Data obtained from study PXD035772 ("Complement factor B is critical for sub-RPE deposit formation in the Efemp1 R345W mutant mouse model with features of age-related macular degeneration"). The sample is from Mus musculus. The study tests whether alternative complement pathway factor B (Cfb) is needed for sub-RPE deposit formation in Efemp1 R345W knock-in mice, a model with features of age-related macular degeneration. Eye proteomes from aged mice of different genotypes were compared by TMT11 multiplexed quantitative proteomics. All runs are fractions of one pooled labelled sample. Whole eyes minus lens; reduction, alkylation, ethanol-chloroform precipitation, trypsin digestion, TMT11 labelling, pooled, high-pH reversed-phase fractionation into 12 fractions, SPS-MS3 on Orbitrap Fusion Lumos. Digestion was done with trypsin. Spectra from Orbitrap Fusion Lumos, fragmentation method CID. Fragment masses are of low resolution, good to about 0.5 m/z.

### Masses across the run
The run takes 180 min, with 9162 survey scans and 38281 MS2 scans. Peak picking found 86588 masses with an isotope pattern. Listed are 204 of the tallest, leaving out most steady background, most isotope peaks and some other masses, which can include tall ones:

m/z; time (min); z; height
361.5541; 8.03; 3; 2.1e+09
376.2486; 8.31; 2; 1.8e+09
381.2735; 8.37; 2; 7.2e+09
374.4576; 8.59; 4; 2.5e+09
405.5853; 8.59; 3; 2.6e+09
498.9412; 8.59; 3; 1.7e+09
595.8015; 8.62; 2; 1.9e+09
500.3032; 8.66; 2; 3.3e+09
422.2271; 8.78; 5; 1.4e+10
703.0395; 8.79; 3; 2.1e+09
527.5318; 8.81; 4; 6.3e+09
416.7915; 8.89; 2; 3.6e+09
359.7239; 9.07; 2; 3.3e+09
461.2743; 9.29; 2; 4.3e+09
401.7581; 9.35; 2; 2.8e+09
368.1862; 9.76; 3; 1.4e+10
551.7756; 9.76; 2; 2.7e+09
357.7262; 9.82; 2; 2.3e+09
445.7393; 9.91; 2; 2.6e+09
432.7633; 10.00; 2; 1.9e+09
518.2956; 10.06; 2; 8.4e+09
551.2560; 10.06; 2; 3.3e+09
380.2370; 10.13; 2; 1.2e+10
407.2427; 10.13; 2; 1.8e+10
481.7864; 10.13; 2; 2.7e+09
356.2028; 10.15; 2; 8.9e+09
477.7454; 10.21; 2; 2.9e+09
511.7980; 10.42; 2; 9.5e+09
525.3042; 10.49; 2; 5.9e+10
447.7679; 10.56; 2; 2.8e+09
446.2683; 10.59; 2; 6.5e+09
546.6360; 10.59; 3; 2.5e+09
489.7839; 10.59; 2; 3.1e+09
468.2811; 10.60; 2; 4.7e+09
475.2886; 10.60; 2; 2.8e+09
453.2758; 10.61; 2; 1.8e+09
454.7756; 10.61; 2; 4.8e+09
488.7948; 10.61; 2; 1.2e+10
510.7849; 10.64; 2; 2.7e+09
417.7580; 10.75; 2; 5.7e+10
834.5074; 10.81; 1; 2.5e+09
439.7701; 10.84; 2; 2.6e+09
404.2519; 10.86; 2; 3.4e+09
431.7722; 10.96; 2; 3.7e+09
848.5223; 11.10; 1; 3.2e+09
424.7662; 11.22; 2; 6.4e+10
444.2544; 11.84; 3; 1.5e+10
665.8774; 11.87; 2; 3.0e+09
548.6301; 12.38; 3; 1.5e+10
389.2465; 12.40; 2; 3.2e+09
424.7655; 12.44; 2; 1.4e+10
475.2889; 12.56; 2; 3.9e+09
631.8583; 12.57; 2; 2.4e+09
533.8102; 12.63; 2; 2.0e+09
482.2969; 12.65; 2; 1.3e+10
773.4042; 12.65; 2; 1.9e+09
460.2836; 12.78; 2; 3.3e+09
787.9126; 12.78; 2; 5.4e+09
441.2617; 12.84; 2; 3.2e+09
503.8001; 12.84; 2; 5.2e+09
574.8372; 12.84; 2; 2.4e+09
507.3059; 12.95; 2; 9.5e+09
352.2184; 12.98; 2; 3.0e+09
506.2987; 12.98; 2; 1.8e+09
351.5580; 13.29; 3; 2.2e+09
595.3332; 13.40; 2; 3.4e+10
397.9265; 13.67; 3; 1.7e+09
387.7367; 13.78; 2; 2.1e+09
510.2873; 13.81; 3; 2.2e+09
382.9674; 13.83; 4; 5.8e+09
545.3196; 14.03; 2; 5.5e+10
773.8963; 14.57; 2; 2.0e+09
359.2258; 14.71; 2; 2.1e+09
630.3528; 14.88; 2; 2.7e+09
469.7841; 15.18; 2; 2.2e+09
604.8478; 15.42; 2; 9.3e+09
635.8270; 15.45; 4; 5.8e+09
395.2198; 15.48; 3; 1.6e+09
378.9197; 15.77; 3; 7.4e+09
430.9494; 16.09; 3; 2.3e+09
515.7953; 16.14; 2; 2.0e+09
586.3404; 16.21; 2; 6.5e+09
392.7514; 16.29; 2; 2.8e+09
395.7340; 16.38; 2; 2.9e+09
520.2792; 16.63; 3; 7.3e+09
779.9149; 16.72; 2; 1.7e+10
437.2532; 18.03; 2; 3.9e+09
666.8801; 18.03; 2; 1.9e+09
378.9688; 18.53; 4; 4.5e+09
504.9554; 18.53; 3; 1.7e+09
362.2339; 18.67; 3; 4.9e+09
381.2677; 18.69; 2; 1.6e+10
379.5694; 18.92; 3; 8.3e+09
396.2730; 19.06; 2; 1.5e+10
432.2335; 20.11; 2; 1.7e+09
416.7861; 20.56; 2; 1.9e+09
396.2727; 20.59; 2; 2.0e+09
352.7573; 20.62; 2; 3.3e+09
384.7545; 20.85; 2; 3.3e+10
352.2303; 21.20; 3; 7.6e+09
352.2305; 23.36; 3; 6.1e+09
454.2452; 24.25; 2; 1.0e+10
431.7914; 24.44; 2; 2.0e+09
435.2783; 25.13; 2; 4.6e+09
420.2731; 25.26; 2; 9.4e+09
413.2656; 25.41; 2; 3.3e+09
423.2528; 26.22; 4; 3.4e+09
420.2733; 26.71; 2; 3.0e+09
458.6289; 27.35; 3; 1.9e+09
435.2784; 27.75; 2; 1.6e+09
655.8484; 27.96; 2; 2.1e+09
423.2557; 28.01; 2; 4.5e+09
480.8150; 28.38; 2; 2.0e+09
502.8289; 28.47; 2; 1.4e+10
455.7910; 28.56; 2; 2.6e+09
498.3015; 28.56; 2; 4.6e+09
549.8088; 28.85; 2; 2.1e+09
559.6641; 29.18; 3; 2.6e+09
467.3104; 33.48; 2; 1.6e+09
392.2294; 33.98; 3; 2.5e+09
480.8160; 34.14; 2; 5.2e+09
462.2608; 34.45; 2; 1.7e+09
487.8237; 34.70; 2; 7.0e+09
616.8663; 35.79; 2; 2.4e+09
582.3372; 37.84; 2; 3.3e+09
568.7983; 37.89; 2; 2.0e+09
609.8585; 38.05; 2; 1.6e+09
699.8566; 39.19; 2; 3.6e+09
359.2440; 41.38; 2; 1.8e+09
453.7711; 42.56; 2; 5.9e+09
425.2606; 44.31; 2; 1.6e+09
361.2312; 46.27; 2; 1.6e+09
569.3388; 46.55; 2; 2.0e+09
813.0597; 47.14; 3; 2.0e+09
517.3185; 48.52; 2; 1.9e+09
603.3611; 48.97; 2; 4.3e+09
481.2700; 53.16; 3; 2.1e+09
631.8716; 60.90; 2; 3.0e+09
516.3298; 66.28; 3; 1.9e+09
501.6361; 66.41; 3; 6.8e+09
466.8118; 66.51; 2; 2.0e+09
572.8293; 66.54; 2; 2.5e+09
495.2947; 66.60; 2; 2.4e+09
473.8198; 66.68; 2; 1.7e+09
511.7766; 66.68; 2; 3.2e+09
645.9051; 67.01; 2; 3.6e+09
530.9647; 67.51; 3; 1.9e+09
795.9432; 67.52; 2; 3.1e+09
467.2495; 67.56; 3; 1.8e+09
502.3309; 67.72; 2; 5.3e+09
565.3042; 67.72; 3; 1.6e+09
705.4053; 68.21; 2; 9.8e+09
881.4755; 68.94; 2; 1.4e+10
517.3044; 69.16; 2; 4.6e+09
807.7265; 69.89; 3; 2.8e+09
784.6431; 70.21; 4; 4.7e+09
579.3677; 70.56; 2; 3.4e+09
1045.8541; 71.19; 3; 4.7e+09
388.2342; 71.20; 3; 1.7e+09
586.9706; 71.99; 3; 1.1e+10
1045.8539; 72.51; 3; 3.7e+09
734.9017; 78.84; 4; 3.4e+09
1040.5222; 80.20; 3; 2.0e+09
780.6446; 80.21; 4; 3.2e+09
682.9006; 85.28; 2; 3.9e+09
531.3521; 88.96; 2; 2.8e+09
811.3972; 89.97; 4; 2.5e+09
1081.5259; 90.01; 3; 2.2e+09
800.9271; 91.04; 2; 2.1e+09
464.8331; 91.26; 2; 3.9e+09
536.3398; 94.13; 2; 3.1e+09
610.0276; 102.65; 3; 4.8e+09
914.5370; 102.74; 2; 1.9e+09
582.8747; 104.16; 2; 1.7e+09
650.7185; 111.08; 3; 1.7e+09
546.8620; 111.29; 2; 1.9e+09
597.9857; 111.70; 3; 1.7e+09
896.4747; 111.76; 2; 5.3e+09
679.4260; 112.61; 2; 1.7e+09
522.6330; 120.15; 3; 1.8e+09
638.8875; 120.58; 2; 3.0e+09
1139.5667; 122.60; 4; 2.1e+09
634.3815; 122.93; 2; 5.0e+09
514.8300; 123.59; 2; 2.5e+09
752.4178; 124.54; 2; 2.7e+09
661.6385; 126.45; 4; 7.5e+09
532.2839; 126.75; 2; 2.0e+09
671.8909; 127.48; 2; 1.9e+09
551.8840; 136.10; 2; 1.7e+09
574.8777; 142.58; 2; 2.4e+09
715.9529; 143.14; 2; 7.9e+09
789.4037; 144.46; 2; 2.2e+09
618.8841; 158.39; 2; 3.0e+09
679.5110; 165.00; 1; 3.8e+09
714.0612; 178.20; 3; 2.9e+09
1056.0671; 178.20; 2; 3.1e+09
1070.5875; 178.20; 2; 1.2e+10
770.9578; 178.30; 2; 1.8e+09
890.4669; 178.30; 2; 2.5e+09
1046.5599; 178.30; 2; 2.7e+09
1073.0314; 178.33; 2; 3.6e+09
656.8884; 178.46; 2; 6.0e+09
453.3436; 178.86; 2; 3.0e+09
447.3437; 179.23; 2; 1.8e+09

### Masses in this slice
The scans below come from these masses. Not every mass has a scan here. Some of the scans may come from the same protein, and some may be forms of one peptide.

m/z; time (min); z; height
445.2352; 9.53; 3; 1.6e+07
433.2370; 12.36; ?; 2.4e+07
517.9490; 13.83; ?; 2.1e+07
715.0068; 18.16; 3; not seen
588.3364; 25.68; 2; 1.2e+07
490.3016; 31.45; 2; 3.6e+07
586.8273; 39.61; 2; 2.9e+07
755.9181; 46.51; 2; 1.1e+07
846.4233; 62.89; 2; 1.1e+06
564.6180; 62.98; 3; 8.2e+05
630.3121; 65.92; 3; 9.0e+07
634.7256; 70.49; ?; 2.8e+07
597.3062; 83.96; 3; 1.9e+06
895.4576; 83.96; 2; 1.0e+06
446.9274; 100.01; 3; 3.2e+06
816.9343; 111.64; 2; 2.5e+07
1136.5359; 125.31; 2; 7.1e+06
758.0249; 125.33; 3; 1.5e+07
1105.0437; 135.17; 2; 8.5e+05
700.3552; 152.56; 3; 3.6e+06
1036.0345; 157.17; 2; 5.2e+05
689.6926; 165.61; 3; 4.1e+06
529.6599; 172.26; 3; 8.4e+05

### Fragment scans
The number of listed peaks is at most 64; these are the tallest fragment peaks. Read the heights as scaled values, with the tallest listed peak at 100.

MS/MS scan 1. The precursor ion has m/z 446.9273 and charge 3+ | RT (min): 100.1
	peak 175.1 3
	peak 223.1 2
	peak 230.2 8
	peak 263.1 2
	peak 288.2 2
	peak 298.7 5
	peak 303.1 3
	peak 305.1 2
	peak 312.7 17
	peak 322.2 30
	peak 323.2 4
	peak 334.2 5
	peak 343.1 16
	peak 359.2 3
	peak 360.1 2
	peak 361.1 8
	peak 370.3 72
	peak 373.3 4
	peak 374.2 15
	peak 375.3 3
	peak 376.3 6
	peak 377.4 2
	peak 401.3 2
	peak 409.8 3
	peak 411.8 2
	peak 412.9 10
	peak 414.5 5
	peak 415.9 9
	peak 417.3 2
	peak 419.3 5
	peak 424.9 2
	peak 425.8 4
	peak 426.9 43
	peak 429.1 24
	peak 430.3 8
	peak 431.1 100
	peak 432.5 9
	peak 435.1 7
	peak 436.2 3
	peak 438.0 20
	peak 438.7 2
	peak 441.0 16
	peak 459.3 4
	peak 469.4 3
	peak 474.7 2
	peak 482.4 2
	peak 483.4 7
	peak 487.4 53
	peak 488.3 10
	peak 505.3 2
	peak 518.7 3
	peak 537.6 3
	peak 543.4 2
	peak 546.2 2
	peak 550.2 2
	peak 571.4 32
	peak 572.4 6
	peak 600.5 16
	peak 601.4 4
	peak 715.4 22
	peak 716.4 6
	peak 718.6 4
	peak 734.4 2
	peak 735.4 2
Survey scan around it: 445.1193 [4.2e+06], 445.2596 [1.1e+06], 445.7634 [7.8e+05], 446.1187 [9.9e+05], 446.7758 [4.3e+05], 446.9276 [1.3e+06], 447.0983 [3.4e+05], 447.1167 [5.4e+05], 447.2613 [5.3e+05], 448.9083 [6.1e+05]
Interpreted peaks: 175.1 y1 | 303.1 y2 | 374.2 y3 | 600.5 y5 | 715.4 y6 | 312.7 b4++ | 370.3 b5++ | 459.3 a3 | 426.9 y7++ or b6++ | 487.4 y4 or b3 | 441.0 parent-H2O+++ | 375.3 y3 13C | 601.4 y5 13C | 716.4 y6 13C
Ranked matches:
1. (tmt)-GSLHDLLAQR, probability 99%
Protein: Retinal guanylyl cyclase 1 (Gucy2e, P52785)

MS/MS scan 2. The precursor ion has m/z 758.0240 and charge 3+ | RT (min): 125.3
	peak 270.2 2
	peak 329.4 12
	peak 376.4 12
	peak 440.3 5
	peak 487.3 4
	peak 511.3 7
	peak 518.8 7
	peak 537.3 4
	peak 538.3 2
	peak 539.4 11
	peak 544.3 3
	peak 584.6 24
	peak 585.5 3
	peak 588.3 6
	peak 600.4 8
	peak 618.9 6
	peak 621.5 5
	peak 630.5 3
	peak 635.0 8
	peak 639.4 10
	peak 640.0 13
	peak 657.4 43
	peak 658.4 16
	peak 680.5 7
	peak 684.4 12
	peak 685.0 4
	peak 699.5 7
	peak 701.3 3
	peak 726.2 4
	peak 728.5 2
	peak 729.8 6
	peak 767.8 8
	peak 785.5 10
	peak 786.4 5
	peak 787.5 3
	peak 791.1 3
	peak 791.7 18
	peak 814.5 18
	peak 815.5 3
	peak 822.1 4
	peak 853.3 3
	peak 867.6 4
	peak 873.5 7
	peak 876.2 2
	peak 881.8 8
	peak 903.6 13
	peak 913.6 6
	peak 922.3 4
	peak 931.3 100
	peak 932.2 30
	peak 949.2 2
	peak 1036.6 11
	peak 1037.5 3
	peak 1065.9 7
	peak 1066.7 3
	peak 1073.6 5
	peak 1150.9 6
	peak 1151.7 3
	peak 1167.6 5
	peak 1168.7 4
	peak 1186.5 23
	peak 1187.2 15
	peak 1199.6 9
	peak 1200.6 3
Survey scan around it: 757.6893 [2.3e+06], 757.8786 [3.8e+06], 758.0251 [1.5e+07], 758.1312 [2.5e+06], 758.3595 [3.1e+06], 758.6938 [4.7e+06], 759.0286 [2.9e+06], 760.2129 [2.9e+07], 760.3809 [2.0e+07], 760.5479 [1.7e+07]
Interpreted peaks: 376.4 y1 | 539.4 y2 | 699.5 y3 | 814.5 y4 | 913.6 y5 | 1073.6 y6 | 537.3 y6++ | 618.9 y7++ | 822.1 y10++ | 630.5 b4 | 873.5 b6 | 1036.6 b7 | 1199.6 b8 | 600.4 b8++ | 680.5 b9++ | 867.6 b12++ | 815.5 y4 13C | 1037.5 b7 13C | 1200.6 b8 13C
Ranked matches:
1. (tmt)-TAVEDQYYC(cam)VDC(cam)YK(tmt), probability 90%
Protein: Four and a half LIM domains protein 1 (Fhl1, P97447)

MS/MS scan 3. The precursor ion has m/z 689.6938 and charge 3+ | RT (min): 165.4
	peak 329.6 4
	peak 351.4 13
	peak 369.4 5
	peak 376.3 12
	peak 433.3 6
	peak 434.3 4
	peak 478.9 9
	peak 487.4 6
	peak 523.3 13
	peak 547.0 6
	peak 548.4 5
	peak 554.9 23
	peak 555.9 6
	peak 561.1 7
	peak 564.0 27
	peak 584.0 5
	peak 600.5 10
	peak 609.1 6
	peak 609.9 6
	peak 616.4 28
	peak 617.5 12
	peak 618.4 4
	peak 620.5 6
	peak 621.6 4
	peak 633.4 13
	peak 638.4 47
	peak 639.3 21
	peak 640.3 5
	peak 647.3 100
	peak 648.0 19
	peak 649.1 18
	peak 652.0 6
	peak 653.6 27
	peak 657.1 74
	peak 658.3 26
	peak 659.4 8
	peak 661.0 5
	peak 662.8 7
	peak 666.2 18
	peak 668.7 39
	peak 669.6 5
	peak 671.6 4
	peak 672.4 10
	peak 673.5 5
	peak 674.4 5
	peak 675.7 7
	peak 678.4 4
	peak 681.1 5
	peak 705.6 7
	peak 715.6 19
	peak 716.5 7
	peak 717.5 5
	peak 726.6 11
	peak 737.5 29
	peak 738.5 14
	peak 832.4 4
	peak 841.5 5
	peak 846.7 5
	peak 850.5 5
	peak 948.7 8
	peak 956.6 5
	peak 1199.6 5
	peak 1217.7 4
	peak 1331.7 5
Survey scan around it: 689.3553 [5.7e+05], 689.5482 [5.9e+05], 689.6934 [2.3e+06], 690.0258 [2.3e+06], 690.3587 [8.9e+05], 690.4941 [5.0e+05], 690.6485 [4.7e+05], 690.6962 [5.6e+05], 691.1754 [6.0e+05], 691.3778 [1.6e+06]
Interpreted peaks: 376.3 y1 | 523.3 y2 | 638.4 y3 | 737.5 y4 | 369.4 y4++ | 850.5 y5 | 726.6 y10++ | 616.4 b3 | 841.5 b5 | 956.6 b6 | 478.9 b6++ | 1217.7 b8 | 666.2 b9++ | 715.6 b10++ | 846.7 b12++ | 620.5 y3-H2O | 1199.6 b8-H2O | 600.5 b8-H2O++ | 657.1 b9-H2O++ | 617.5 b3 13C | 639.3 y3 13C | 738.5 y4 13C
Ranked matches:
1. (tmt)-SWLPQDC(cam)TLVDM(ox)K(tmt), probability 99%
Protein: Bifunctional phosphoribosylaminoimidazole carboxylase/phosphoribosylaminoimidazole succinocarboxamide synthetase (Paics, Q9DCL9)

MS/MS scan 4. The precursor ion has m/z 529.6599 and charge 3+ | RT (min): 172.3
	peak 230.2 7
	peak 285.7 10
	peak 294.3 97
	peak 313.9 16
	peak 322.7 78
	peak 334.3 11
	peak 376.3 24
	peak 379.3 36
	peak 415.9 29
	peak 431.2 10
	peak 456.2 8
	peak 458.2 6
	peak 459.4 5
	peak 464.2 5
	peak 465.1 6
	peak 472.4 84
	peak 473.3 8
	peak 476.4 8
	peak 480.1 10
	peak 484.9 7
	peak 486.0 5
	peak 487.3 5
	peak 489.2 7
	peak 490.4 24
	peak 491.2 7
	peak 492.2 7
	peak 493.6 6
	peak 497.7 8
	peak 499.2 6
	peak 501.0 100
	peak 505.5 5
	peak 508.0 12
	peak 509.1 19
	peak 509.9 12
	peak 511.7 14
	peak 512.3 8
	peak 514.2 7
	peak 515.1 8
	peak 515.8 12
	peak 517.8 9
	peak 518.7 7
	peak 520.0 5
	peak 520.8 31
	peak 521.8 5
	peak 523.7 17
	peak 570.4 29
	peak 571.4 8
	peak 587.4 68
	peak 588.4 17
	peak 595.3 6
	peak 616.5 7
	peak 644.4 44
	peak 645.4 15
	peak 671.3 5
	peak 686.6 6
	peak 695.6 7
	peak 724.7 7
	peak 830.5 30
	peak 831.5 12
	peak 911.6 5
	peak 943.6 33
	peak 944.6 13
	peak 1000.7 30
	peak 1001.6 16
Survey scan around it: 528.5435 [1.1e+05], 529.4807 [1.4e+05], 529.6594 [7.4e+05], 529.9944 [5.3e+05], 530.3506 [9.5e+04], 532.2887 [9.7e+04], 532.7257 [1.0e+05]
Interpreted peaks: 376.3 y1 | 490.4 y2 | 587.4 y3 | 294.3 y3++ | 644.4 y4 | 322.7 y4++ | 379.3 y5++ | 570.4 b3 | 830.5 b5 | 415.9 b5++ | 943.6 b6 | 472.4 b6++ | 1000.7 b7 | 501.0 b7++ | 523.7 parent-H2O+++ | 491.2 y2 13C | 571.4 b3 13C | 588.4 y3 13C | 645.4 y4 13C | 831.5 b5 13C | 944.6 b6 13C | 1001.6 b7 13C
Ranked matches:
1. (tmt)-NLLPYLGPNK(tmt), probability 99%
Protein: Ras GTPase-activating protein 2 (Rasa2, P58069)

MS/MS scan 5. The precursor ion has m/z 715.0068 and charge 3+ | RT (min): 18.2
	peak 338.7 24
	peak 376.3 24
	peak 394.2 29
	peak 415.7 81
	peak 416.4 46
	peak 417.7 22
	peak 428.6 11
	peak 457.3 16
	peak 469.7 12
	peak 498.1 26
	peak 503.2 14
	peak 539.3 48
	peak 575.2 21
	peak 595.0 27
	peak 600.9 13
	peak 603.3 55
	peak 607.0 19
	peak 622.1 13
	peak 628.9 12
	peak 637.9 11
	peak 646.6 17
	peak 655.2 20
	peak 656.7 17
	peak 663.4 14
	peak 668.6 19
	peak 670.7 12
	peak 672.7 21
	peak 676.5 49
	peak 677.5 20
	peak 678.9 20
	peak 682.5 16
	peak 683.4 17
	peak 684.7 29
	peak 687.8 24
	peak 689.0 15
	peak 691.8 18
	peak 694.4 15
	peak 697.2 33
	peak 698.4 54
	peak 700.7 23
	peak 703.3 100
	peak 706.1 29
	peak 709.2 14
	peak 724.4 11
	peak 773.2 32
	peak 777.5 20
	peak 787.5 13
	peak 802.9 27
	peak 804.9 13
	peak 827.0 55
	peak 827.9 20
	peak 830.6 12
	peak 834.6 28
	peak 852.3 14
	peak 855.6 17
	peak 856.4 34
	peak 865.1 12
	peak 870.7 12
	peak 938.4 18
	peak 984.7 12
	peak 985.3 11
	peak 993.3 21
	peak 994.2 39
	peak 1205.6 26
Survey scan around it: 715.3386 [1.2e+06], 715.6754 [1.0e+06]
Interpreted peaks: 376.3 y1 | 539.3 y2 | 676.5 y3 | 777.5 y4 | 834.6 y5 | 1205.6 y8 | 603.3 y8++ | 678.9 y9++ | 416.4 b2 | 503.2 b3 | 787.5 b5 | 394.2 b5++ | 938.4 b6 | 469.7 b6++ | 575.2 b8++ | 655.2 b9++ | 802.9 b12++ | 709.2 parent-H2O+++ | 677.5 y3 13C
Ranked matches:
1. (tmt)-GESQRC(triox)PNC(cam)GTHYK(tmt), probability 90%
Protein: Cytochrome c oxidase subunit 5B, mitochondrial (Cox5b, P19536)

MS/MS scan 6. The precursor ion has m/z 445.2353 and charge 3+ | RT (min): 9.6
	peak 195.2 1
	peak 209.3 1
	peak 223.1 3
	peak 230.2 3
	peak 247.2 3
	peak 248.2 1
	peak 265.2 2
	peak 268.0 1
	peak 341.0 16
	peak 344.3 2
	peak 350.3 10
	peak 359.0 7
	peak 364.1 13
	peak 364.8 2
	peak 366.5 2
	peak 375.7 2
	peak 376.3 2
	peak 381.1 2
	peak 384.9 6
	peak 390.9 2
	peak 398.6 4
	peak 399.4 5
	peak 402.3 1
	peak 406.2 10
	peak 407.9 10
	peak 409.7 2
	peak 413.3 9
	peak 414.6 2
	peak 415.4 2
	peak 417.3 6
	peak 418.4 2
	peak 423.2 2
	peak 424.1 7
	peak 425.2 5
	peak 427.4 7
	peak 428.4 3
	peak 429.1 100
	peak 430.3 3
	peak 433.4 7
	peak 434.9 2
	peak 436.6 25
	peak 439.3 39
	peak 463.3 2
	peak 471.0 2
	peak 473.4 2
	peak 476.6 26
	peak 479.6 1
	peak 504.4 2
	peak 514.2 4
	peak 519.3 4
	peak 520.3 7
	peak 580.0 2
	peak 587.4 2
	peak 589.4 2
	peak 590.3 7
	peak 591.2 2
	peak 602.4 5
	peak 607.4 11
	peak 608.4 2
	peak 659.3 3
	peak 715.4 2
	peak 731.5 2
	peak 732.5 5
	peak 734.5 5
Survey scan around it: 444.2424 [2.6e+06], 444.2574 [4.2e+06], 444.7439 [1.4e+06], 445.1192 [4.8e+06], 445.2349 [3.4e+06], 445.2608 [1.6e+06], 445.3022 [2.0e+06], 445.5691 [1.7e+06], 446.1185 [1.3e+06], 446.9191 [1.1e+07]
Interpreted peaks: 376.3 y1 | 463.3 y2 | 520.3 y3 | 607.4 y4 | 519.3 b2 | 590.3 b3 | 364.1 b4++ | 407.9 b5++ | 436.6 b6++ | 439.3 parent-H2O+++ | 591.2 b3 13C | 608.4 y4 13C
Ranked matches:
1. (tmt)-C(cam)EAHSGSK(tmt), probability 98%
Protein: Intercellular adhesion molecule 1 (Icam1, P13597)

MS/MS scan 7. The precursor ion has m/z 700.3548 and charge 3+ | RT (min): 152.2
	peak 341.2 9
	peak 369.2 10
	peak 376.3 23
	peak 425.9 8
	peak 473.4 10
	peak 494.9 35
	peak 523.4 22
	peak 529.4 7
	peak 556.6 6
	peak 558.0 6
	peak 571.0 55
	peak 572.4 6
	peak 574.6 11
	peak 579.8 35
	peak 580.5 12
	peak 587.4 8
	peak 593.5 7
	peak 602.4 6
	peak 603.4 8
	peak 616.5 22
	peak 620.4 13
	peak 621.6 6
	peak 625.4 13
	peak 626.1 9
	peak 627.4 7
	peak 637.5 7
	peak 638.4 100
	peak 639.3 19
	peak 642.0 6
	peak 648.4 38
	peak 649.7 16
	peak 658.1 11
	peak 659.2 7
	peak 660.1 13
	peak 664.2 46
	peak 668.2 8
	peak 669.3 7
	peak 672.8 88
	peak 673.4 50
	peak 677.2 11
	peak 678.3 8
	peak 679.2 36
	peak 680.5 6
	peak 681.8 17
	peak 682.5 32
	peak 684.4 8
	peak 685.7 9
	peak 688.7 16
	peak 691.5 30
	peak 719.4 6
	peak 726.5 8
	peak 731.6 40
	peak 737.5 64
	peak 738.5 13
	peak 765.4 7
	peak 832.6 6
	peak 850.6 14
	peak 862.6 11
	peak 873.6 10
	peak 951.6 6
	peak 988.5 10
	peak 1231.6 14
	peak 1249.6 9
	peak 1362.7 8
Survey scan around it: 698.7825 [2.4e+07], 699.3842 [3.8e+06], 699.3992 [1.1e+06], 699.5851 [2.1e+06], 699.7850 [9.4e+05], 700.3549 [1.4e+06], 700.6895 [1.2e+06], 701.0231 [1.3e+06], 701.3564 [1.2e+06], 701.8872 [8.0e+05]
Relative to scan 3, the neutral mass is about 31.98 Da heavier. Shared peaks include that scan's y1, y2, y3, y4, y4++, y5 and y10++. Shifted by that mass, divided by the ion's charge: that scan's b3 to 648.4, b5 to 873.6, b6 to 988.5, b6++ to 494.9, b8 to 1249.6.
Interpreted peaks: 376.3 y1 | 523.4 y2 | 638.4 y3 | 737.5 y4 | 369.2 y4++ | 850.6 y5 | 425.9 y5++ | 951.6 y6 | 556.6 y7++ | 726.5 y10++ | 648.4 b3 | 873.6 b5 | 988.5 b6 | 494.9 b6++ | 1249.6 b8 | 625.4 b8++ | 1362.7 b9 | 681.8 b9++ | 731.6 b10++ | 862.6 b12++ | 719.4 y4-H2O | 832.6 y5-H2O | 1231.6 b8-H2O | 616.5 b8-H2O++ | 672.8 b9-H2O++ | 620.4 a3 | 639.3 y3 13C | 738.5 y4 13C
Ranked matches:
1. (tmt)-SW(diox)LPQDC(cam)TLVDM(ox)K(tmt), probability 85%
2. anything else, probability 15%
Protein: Bifunctional phosphoribosylaminoimidazole carboxylase/phosphoribosylaminoimidazole succinocarboxamide synthetase (Paics, Q9DCL9)

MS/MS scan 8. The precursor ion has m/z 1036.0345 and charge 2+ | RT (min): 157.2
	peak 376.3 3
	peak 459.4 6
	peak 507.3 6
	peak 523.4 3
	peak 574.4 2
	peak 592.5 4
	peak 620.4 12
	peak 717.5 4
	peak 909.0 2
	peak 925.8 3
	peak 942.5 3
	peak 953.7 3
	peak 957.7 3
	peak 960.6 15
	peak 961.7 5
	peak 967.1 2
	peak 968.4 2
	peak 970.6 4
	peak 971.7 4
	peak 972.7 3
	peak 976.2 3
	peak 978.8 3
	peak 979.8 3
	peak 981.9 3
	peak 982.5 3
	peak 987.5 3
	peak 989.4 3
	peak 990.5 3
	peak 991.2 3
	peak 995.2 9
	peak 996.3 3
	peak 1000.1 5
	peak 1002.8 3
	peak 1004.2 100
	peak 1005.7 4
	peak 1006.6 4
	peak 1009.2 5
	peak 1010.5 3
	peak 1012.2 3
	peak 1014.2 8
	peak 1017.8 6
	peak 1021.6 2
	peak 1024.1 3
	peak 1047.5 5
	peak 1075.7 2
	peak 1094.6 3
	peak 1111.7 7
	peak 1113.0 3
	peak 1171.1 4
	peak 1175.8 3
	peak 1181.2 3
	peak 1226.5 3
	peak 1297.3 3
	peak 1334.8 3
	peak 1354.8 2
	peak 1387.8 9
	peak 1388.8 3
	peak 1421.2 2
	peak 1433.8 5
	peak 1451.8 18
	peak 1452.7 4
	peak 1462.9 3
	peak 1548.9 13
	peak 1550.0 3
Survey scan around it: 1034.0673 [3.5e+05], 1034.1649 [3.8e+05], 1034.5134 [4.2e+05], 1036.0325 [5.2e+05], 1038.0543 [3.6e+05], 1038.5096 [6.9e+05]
Compared with scan 3, the neutral mass is about 3.99 Da heavier. The peaks in common include scan 3's y1 and y2. Shifted by that mass: scan 3's b3 to 620.4, b6 to 960.6.
Interpreted peaks: 376.3 y1 | 523.4 y2 | 1111.7 y7 | 1354.8 y9 | 1451.8 y10 | 507.3 b2 | 620.4 b3 | 717.5 b4 | 960.6 b6 | 1334.8 b9 | 1548.9 b11 | 1094.6 y7-NH3 | 942.5 b6-H2O | 592.5 a3 | 961.7 b6 13C | 1452.7 y10 13C | 1550.0 b11 13C
Ranked matches:
1. (tmt)-SW(kyn)LPQDC(cam)TLVDM(ox)K(tmt), probability 85%
2. anything else, probability 15%
Protein: Bifunctional phosphoribosylaminoimidazole carboxylase/phosphoribosylaminoimidazole succinocarboxamide synthetase (Paics, Q9DCL9)

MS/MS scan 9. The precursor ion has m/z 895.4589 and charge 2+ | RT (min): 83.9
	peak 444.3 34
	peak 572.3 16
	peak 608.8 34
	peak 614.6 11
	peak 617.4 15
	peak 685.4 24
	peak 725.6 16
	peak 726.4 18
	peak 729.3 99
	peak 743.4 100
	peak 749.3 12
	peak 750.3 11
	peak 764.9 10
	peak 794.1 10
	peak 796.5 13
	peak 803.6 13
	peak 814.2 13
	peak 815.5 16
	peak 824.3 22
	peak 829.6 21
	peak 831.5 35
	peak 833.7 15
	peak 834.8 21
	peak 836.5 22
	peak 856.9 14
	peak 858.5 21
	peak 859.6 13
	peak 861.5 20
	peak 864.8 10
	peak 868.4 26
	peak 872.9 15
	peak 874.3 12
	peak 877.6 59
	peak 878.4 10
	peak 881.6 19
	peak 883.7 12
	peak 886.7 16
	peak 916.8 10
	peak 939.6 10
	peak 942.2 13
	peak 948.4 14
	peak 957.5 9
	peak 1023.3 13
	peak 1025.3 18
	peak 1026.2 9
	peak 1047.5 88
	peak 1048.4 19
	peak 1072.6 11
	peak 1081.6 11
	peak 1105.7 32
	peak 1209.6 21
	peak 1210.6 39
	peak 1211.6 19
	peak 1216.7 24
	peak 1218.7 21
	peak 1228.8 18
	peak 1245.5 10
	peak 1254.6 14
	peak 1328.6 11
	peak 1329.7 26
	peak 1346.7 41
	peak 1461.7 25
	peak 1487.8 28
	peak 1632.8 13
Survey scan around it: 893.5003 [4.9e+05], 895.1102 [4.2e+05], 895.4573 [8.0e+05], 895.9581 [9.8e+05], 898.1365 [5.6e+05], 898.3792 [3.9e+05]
Interpreted peaks: 743.4 y6 | 858.5 y7 | 1105.7 y9 | 1218.7 y10 | 1346.7 y11 | 1461.7 y12 | 444.3 b2 | 572.3 b3 | 685.4 b4 | 1047.5 b7 | 1487.8 b11 | 726.4 y6-NH3 | 1329.7 y11-NH3 | 886.7 parent-H2O++ | 859.6 y7 13C | 1048.4 b7 13C
Ranked matches:
1. (tmt)-VDQISC(cam)DQQALQR, probability 99%
Protein: Nesprin-3 (Syne3, Q4FZC9)

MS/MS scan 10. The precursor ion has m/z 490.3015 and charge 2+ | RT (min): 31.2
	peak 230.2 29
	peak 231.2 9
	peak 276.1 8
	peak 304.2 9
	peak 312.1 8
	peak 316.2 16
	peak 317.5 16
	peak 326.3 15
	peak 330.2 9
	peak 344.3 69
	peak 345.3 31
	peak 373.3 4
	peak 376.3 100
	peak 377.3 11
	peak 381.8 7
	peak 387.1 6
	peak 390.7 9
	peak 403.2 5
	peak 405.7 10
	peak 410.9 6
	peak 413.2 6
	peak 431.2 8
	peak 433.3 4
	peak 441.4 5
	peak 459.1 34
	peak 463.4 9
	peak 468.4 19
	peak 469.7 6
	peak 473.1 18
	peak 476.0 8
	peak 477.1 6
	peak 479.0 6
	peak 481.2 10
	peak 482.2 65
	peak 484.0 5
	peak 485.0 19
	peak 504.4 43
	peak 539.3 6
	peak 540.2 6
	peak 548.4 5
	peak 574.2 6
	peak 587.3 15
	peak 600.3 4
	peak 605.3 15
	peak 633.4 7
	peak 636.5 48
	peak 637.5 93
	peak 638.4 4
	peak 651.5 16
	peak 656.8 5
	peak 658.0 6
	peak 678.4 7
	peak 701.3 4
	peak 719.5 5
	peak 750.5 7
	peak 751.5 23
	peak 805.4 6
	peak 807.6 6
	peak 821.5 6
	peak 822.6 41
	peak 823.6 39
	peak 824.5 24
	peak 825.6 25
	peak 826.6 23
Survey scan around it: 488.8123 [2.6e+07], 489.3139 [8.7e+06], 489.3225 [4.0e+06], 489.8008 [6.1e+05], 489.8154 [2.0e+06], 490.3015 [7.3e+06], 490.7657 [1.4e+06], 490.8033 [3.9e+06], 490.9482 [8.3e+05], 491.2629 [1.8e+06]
Interpreted peaks: nothing assigned
Ranked matches: no peptide assigned

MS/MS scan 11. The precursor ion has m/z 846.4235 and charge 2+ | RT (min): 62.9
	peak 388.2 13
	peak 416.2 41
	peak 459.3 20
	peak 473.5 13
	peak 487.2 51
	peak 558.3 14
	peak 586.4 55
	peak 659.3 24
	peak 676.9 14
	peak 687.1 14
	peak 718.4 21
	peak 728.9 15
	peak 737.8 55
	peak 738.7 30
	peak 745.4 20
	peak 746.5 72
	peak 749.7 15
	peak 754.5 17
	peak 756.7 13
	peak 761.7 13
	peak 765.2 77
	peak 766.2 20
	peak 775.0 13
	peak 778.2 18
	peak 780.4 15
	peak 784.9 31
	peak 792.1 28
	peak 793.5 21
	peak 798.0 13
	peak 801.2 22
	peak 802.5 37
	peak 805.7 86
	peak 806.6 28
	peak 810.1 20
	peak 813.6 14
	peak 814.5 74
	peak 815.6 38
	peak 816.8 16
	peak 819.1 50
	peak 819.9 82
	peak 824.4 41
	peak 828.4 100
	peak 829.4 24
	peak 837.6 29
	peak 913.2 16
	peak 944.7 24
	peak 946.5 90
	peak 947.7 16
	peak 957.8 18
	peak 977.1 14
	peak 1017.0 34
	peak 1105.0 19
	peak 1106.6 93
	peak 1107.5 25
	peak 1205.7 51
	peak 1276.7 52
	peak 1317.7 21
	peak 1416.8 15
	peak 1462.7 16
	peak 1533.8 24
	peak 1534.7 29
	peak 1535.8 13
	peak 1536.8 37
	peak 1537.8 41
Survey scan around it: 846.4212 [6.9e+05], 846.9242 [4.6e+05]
Interpreted peaks: 946.5 y8 | 1106.6 y9 | 1205.7 y10 | 1276.7 y11 | 416.2 b2 | 487.2 b3 | 586.4 b4 | 746.5 b5 | 1317.7 b10 | 1416.8 b11 | 388.2 a2 | 459.3 a3 | 558.3 a4 | 718.4 a5 | 837.6 parent-H2O++ | 947.7 y8 13C | 1107.5 y9 13C
Ranked matches:
1. (tmt)-GEAVC(cam)PTC(cam)NVVTR, probability 99%
Protein: Zinc finger protein 512B (Zfp512b, B7ZCR6)

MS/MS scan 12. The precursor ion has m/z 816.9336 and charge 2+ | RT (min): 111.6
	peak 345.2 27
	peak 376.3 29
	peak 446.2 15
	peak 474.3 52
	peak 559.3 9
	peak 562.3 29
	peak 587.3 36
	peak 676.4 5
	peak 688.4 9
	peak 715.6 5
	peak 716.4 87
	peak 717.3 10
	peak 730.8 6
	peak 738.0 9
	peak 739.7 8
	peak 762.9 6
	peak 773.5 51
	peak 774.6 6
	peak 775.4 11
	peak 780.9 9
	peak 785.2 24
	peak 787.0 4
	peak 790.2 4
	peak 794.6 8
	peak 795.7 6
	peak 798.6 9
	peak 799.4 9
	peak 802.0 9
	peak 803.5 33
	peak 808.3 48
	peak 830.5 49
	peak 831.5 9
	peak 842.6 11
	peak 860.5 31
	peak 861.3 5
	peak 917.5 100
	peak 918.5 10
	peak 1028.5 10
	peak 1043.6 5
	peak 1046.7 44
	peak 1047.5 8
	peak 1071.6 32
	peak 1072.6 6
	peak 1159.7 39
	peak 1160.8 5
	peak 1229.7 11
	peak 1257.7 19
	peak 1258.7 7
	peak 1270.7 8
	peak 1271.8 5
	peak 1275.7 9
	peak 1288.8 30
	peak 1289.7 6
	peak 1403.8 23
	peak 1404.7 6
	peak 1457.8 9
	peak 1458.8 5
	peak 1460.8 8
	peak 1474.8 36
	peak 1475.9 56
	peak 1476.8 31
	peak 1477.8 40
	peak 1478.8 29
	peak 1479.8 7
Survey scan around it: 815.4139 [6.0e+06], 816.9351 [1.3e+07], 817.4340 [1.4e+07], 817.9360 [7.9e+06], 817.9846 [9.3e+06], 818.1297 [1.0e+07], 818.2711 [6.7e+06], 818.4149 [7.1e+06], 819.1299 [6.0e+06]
Interpreted peaks: 376.3 y1 | 562.3 y2 | 676.4 y3 | 773.5 y4 | 830.5 y5 | 917.5 y6 | 1046.7 y7 | 1159.7 y8 | 1288.8 y9 | 345.2 b1 | 474.3 b2 | 587.3 b3 | 716.4 b4 | 803.5 b5 | 860.5 b6 | 1071.6 b8 | 1257.7 b9 | 1028.5 y7-H2O | 1270.7 y9-H2O | 446.2 a2 | 559.3 a3 | 688.4 a4 | 775.4 a5 | 1043.6 a8 | 1229.7 a9 | 808.3 parent-H2O++ | 717.3 b4 13C | 774.6 y4 13C | 831.5 y5 13C | 918.5 y6 13C | 1047.5 y7 13C | 1072.6 b8 13C | 1160.8 y8 13C | 1258.7 b9 13C | 1271.8 y9-H2O 13C | 1289.7 y9 13C
Ranked matches:
1. (tmt)-DELESGPNWK(tmt), probability 99%
Protein: Intercellular adhesion molecule 1 (Icam1, P13597)

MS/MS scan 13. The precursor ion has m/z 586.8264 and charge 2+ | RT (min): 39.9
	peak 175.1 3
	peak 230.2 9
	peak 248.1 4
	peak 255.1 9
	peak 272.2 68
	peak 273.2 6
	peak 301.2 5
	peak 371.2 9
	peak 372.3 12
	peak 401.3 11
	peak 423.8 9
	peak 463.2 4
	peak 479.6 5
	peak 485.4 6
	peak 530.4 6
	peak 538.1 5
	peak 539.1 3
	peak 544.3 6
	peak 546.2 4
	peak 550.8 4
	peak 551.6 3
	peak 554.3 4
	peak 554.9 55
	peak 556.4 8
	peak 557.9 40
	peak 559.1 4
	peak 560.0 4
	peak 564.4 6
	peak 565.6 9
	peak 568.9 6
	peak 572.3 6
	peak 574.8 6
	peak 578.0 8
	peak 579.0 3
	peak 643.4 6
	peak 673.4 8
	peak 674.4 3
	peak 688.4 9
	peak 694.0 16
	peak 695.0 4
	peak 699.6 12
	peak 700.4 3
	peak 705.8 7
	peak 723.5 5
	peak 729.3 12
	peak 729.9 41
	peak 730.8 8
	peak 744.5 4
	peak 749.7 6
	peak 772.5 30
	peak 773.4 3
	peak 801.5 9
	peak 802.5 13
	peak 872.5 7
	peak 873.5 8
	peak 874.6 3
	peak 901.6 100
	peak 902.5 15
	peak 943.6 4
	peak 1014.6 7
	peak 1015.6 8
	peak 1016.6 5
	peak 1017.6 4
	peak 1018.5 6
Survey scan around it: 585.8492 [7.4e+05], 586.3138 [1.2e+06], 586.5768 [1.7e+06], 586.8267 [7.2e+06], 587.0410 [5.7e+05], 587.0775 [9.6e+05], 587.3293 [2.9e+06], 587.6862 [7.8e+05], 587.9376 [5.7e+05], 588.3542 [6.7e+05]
Interpreted peaks: 175.1 y1 | 272.2 y2 | 401.3 y3 | 530.4 y4 | 688.4 y6 | 801.5 y7 | 872.5 y8 | 301.2 b1 | 372.3 b2 | 485.4 b3 | 556.4 b4 | 643.4 b5 | 772.5 b6 | 901.6 b7 | 255.1 y2-NH3 | 744.5 a6 | 873.5 a7 | 578.0 parent-H2O++ | 773.4 b6 13C | 902.5 b7 13C
Ranked matches:
1. (tmt)-AALASEEPR, probability 99%
Protein: Nesprin-3 (Syne3, Q4FZC9)

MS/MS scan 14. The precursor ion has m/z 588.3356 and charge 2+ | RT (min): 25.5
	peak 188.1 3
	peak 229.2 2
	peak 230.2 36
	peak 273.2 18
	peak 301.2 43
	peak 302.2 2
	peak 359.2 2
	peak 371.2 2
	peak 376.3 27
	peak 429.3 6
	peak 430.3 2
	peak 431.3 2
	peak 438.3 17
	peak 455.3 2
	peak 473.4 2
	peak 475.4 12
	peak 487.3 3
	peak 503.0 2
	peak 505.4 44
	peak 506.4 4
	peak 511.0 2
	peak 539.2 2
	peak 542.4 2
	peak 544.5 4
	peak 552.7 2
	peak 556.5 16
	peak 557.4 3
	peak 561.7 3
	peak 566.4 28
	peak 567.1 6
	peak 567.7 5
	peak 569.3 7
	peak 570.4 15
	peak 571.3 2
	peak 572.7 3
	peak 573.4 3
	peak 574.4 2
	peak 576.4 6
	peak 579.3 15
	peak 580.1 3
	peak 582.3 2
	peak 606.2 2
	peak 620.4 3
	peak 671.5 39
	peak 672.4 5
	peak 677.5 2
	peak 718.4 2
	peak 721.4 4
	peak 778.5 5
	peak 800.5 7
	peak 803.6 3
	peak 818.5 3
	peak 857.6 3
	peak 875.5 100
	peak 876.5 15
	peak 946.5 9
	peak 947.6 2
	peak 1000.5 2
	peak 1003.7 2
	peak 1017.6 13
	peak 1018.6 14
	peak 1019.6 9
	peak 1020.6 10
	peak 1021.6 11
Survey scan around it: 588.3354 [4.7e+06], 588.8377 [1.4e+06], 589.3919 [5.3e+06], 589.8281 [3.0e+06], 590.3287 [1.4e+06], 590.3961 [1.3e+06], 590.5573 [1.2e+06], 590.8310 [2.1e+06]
Interpreted peaks: 376.3 y1 | 505.4 y2 | 620.4 y3 | 721.4 y4 | 778.5 y5 | 875.5 y6 | 301.2 b1 | 455.3 b3 | 556.5 b4 | 671.5 b5 | 800.5 b6 | 487.3 y2-H2O | 857.6 y6-H2O | 273.2 a1 | 438.3 y6++ or b3-NH3 | 579.3 parent-H2O++ | 506.4 y2 13C | 557.4 b4 13C | 672.4 b5 13C | 876.5 y6 13C
Ranked matches:
1. (tmt)-APGTDEK(tmt), probability 99%
Protein: Metal cation symporter ZIP14 (Slc39a14, Q75N73)

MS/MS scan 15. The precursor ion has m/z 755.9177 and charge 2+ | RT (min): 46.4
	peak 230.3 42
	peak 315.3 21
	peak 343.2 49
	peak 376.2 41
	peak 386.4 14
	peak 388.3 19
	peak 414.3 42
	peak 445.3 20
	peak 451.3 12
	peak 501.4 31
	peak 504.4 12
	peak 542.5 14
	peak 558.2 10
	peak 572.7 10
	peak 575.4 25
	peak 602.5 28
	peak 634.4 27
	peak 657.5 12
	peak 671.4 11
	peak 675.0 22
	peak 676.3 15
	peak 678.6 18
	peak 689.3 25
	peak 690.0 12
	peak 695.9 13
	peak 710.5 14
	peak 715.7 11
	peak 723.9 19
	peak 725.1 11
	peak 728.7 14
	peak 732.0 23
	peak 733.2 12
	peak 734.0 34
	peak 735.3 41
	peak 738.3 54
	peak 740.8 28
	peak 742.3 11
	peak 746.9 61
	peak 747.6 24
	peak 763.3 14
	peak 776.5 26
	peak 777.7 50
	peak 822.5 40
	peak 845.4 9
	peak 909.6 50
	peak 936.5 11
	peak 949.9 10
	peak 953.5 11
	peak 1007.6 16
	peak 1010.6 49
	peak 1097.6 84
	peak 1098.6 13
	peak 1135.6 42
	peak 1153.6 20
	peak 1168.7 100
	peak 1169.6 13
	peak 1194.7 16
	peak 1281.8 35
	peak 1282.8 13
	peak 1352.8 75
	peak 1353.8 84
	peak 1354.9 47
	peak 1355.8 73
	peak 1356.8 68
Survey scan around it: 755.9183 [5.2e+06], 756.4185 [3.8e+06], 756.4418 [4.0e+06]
Interpreted peaks: 376.2 y1 | 504.4 y2 | 575.4 y3 | 735.3 y4 | 822.5 y5 | 909.6 y6 | 1010.6 y7 | 1097.6 y8 | 1168.7 y9 | 343.2 b1 | 414.3 b2 | 501.4 b3 | 602.5 b4 | 776.5 b6 | 936.5 b7 | 1007.6 b8 | 1135.6 b9 | 671.4 b5-H2O | 315.3 a1 | 386.4 a2 | 746.9 parent-H2O++ | 1098.6 y8 13C | 1169.6 y9 13C
Ranked matches:
1. (tmt)-LASTSSC(cam)AQK(tmt), probability 99%
Protein: Transforming acidic coiled-coil-containing protein 1 (Tacc1, Q6Y685)

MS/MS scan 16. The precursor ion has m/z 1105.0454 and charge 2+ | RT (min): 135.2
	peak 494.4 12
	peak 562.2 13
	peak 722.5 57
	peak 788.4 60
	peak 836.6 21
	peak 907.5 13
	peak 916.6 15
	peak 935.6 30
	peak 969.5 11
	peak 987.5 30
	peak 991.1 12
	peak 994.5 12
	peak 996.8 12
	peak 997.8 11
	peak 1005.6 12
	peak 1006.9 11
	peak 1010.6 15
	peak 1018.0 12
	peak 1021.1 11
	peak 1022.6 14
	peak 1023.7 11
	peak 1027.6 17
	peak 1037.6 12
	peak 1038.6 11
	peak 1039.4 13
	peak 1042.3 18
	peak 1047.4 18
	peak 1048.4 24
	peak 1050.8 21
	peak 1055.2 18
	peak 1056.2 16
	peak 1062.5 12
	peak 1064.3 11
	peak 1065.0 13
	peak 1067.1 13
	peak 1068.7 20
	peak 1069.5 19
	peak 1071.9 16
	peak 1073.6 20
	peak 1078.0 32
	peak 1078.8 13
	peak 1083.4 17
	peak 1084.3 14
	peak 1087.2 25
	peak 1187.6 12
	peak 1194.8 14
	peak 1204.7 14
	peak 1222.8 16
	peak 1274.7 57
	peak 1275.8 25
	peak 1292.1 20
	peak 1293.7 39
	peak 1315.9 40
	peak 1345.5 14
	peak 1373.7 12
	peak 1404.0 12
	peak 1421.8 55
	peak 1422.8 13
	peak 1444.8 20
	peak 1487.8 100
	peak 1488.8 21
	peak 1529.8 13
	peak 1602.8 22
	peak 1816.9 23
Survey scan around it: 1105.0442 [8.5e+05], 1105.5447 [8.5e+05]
Interpreted peaks: 562.2 y4 | 788.4 y6 | 916.6 y7 | 987.5 y8 | 1187.6 y10 | 1274.7 y11 | 1373.7 y12 | 1487.8 y13 | 1602.8 y14 | 1816.9 y16 | 494.4 b2 | 722.5 b4 | 836.6 b5 | 935.6 b6 | 1022.6 b7 | 1222.8 b9 | 1293.7 b10 | 1421.8 b11 | 969.5 y8-H2O | 1005.6 b7-NH3 | 1204.7 b9-H2O | 907.5 a6 | 1194.8 a9 | 1422.8 b11 13C | 1488.8 y13 13C
Ranked matches:
1. (tmt)-YTIDNVSSLAQPEEEER, probability 99%
Protein: Tectonic-like complex member MKS1 (Mks1, Q5SW45)

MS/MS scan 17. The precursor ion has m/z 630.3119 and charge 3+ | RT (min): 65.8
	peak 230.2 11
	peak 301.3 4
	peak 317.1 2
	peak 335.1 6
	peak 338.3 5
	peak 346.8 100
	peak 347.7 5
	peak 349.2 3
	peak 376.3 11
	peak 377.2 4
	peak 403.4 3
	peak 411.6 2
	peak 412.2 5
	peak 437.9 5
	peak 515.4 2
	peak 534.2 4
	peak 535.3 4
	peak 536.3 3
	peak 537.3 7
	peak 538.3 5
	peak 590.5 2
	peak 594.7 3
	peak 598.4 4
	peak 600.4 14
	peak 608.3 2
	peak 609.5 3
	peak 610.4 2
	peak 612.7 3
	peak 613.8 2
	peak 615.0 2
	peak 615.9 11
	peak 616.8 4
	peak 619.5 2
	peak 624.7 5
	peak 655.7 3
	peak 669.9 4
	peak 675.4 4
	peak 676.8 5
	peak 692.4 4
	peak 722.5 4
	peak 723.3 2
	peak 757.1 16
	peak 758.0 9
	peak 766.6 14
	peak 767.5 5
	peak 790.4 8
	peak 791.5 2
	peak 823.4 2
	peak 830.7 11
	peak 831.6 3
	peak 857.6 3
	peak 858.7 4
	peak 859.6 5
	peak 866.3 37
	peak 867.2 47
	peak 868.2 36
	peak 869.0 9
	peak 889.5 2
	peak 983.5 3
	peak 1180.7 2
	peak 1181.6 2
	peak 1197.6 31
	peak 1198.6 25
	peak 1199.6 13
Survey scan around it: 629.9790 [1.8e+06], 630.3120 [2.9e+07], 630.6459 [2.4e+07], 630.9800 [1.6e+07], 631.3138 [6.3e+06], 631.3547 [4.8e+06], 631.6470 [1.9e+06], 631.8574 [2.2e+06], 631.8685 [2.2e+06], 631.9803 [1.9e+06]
Interpreted peaks: 376.3 y1 | 692.4 y3 | 346.8 y3++ | 676.8 y9++ | 757.1 y10++ | 537.3 b2 | 608.3 b3 | 722.5 b4 | 823.4 b5 | 412.2 b5++ | 983.5 b6 | 1197.6 b8 | 675.4 y3-NH3 | 790.4 y4-NH3 | 349.2 a1 | 723.3 b4 13C | 791.5 y4-NH3 13C | 1198.6 b8 13C
Ranked matches:
1. (tmt)-FC(cam)ANTC(cam)VDC(cam)RK(tmt), probability 99%
Protein: Four and a half LIM domains protein 1 (Fhl1, P97447)

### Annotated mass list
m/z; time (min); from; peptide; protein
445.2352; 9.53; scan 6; (tmt)-C(cam)EAHSGSK(tmt); Icam1
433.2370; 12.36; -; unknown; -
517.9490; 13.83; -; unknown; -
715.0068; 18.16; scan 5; (tmt)-GESQRC(triox)PNC(cam)GTHYK(tmt); Cox5b
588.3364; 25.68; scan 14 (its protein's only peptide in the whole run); (tmt)-APGTDEK(tmt); Slc39a14 (rests on one peptide)
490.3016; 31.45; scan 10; unknown; -
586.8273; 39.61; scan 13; (tmt)-AALASEEPR; Syne3
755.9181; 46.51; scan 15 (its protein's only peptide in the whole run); (tmt)-LASTSSC(cam)AQK(tmt); Tacc1 (rests on one peptide)
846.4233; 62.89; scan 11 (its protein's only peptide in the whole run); (tmt)-GEAVC(cam)PTC(cam)NVVTR; Zfp512b (rests on one peptide)
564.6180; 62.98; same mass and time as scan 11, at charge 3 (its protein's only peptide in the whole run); (tmt)-GEAVC(cam)PTC(cam)NVVTR; Zfp512b (rests on one peptide)
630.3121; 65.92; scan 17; (tmt)-FC(cam)ANTC(cam)VDC(cam)RK(tmt); Fhl1
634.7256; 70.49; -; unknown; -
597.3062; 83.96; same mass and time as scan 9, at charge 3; (tmt)-VDQISC(cam)DQQALQR; Syne3
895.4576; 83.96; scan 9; (tmt)-VDQISC(cam)DQQALQR; Syne3
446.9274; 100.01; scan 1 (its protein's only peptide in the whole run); (tmt)-GSLHDLLAQR; Gucy2e (rests on one peptide)
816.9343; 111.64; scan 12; (tmt)-DELESGPNWK(tmt); Icam1
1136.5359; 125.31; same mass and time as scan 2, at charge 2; (tmt)-TAVEDQYYC(cam)VDC(cam)YK(tmt); Fhl1
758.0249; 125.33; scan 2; (tmt)-TAVEDQYYC(cam)VDC(cam)YK(tmt); Fhl1
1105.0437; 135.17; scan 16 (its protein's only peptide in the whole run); (tmt)-YTIDNVSSLAQPEEEER; Mks1 (rests on one peptide)
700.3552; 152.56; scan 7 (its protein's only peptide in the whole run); (tmt)-SW(diox)LPQDC(cam)TLVDM(ox)K(tmt); Paics (rests on one peptide)
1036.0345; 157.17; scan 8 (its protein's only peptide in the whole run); (tmt)-SW(kyn)LPQDC(cam)TLVDM(ox)K(tmt); Paics (rests on one peptide)
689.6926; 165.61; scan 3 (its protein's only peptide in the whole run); (tmt)-SWLPQDC(cam)TLVDM(ox)K(tmt); Paics (rests on one peptide)
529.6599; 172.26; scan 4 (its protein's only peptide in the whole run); (tmt)-NLLPYLGPNK(tmt); Rasa2 (rests on one peptide)

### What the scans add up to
- Scans 2 and 17: 2 peptides of Four and a half LIM domains protein 1 (Fhl1, P97447). These scans cover residues 35-45 and 201-214 of its 280 residues.
- Scans 6 and 12: 2 peptides of Intercellular adhesion molecule 1 (Icam1, P13597). These scans cover residues 67-76 and 334-341 of its 537 residues.
- Scans 9 and 13: 2 peptides of Nesprin-3 (Syne3, Q4FZC9). These scans cover residues 383-391 and 621-633 of its 975 residues.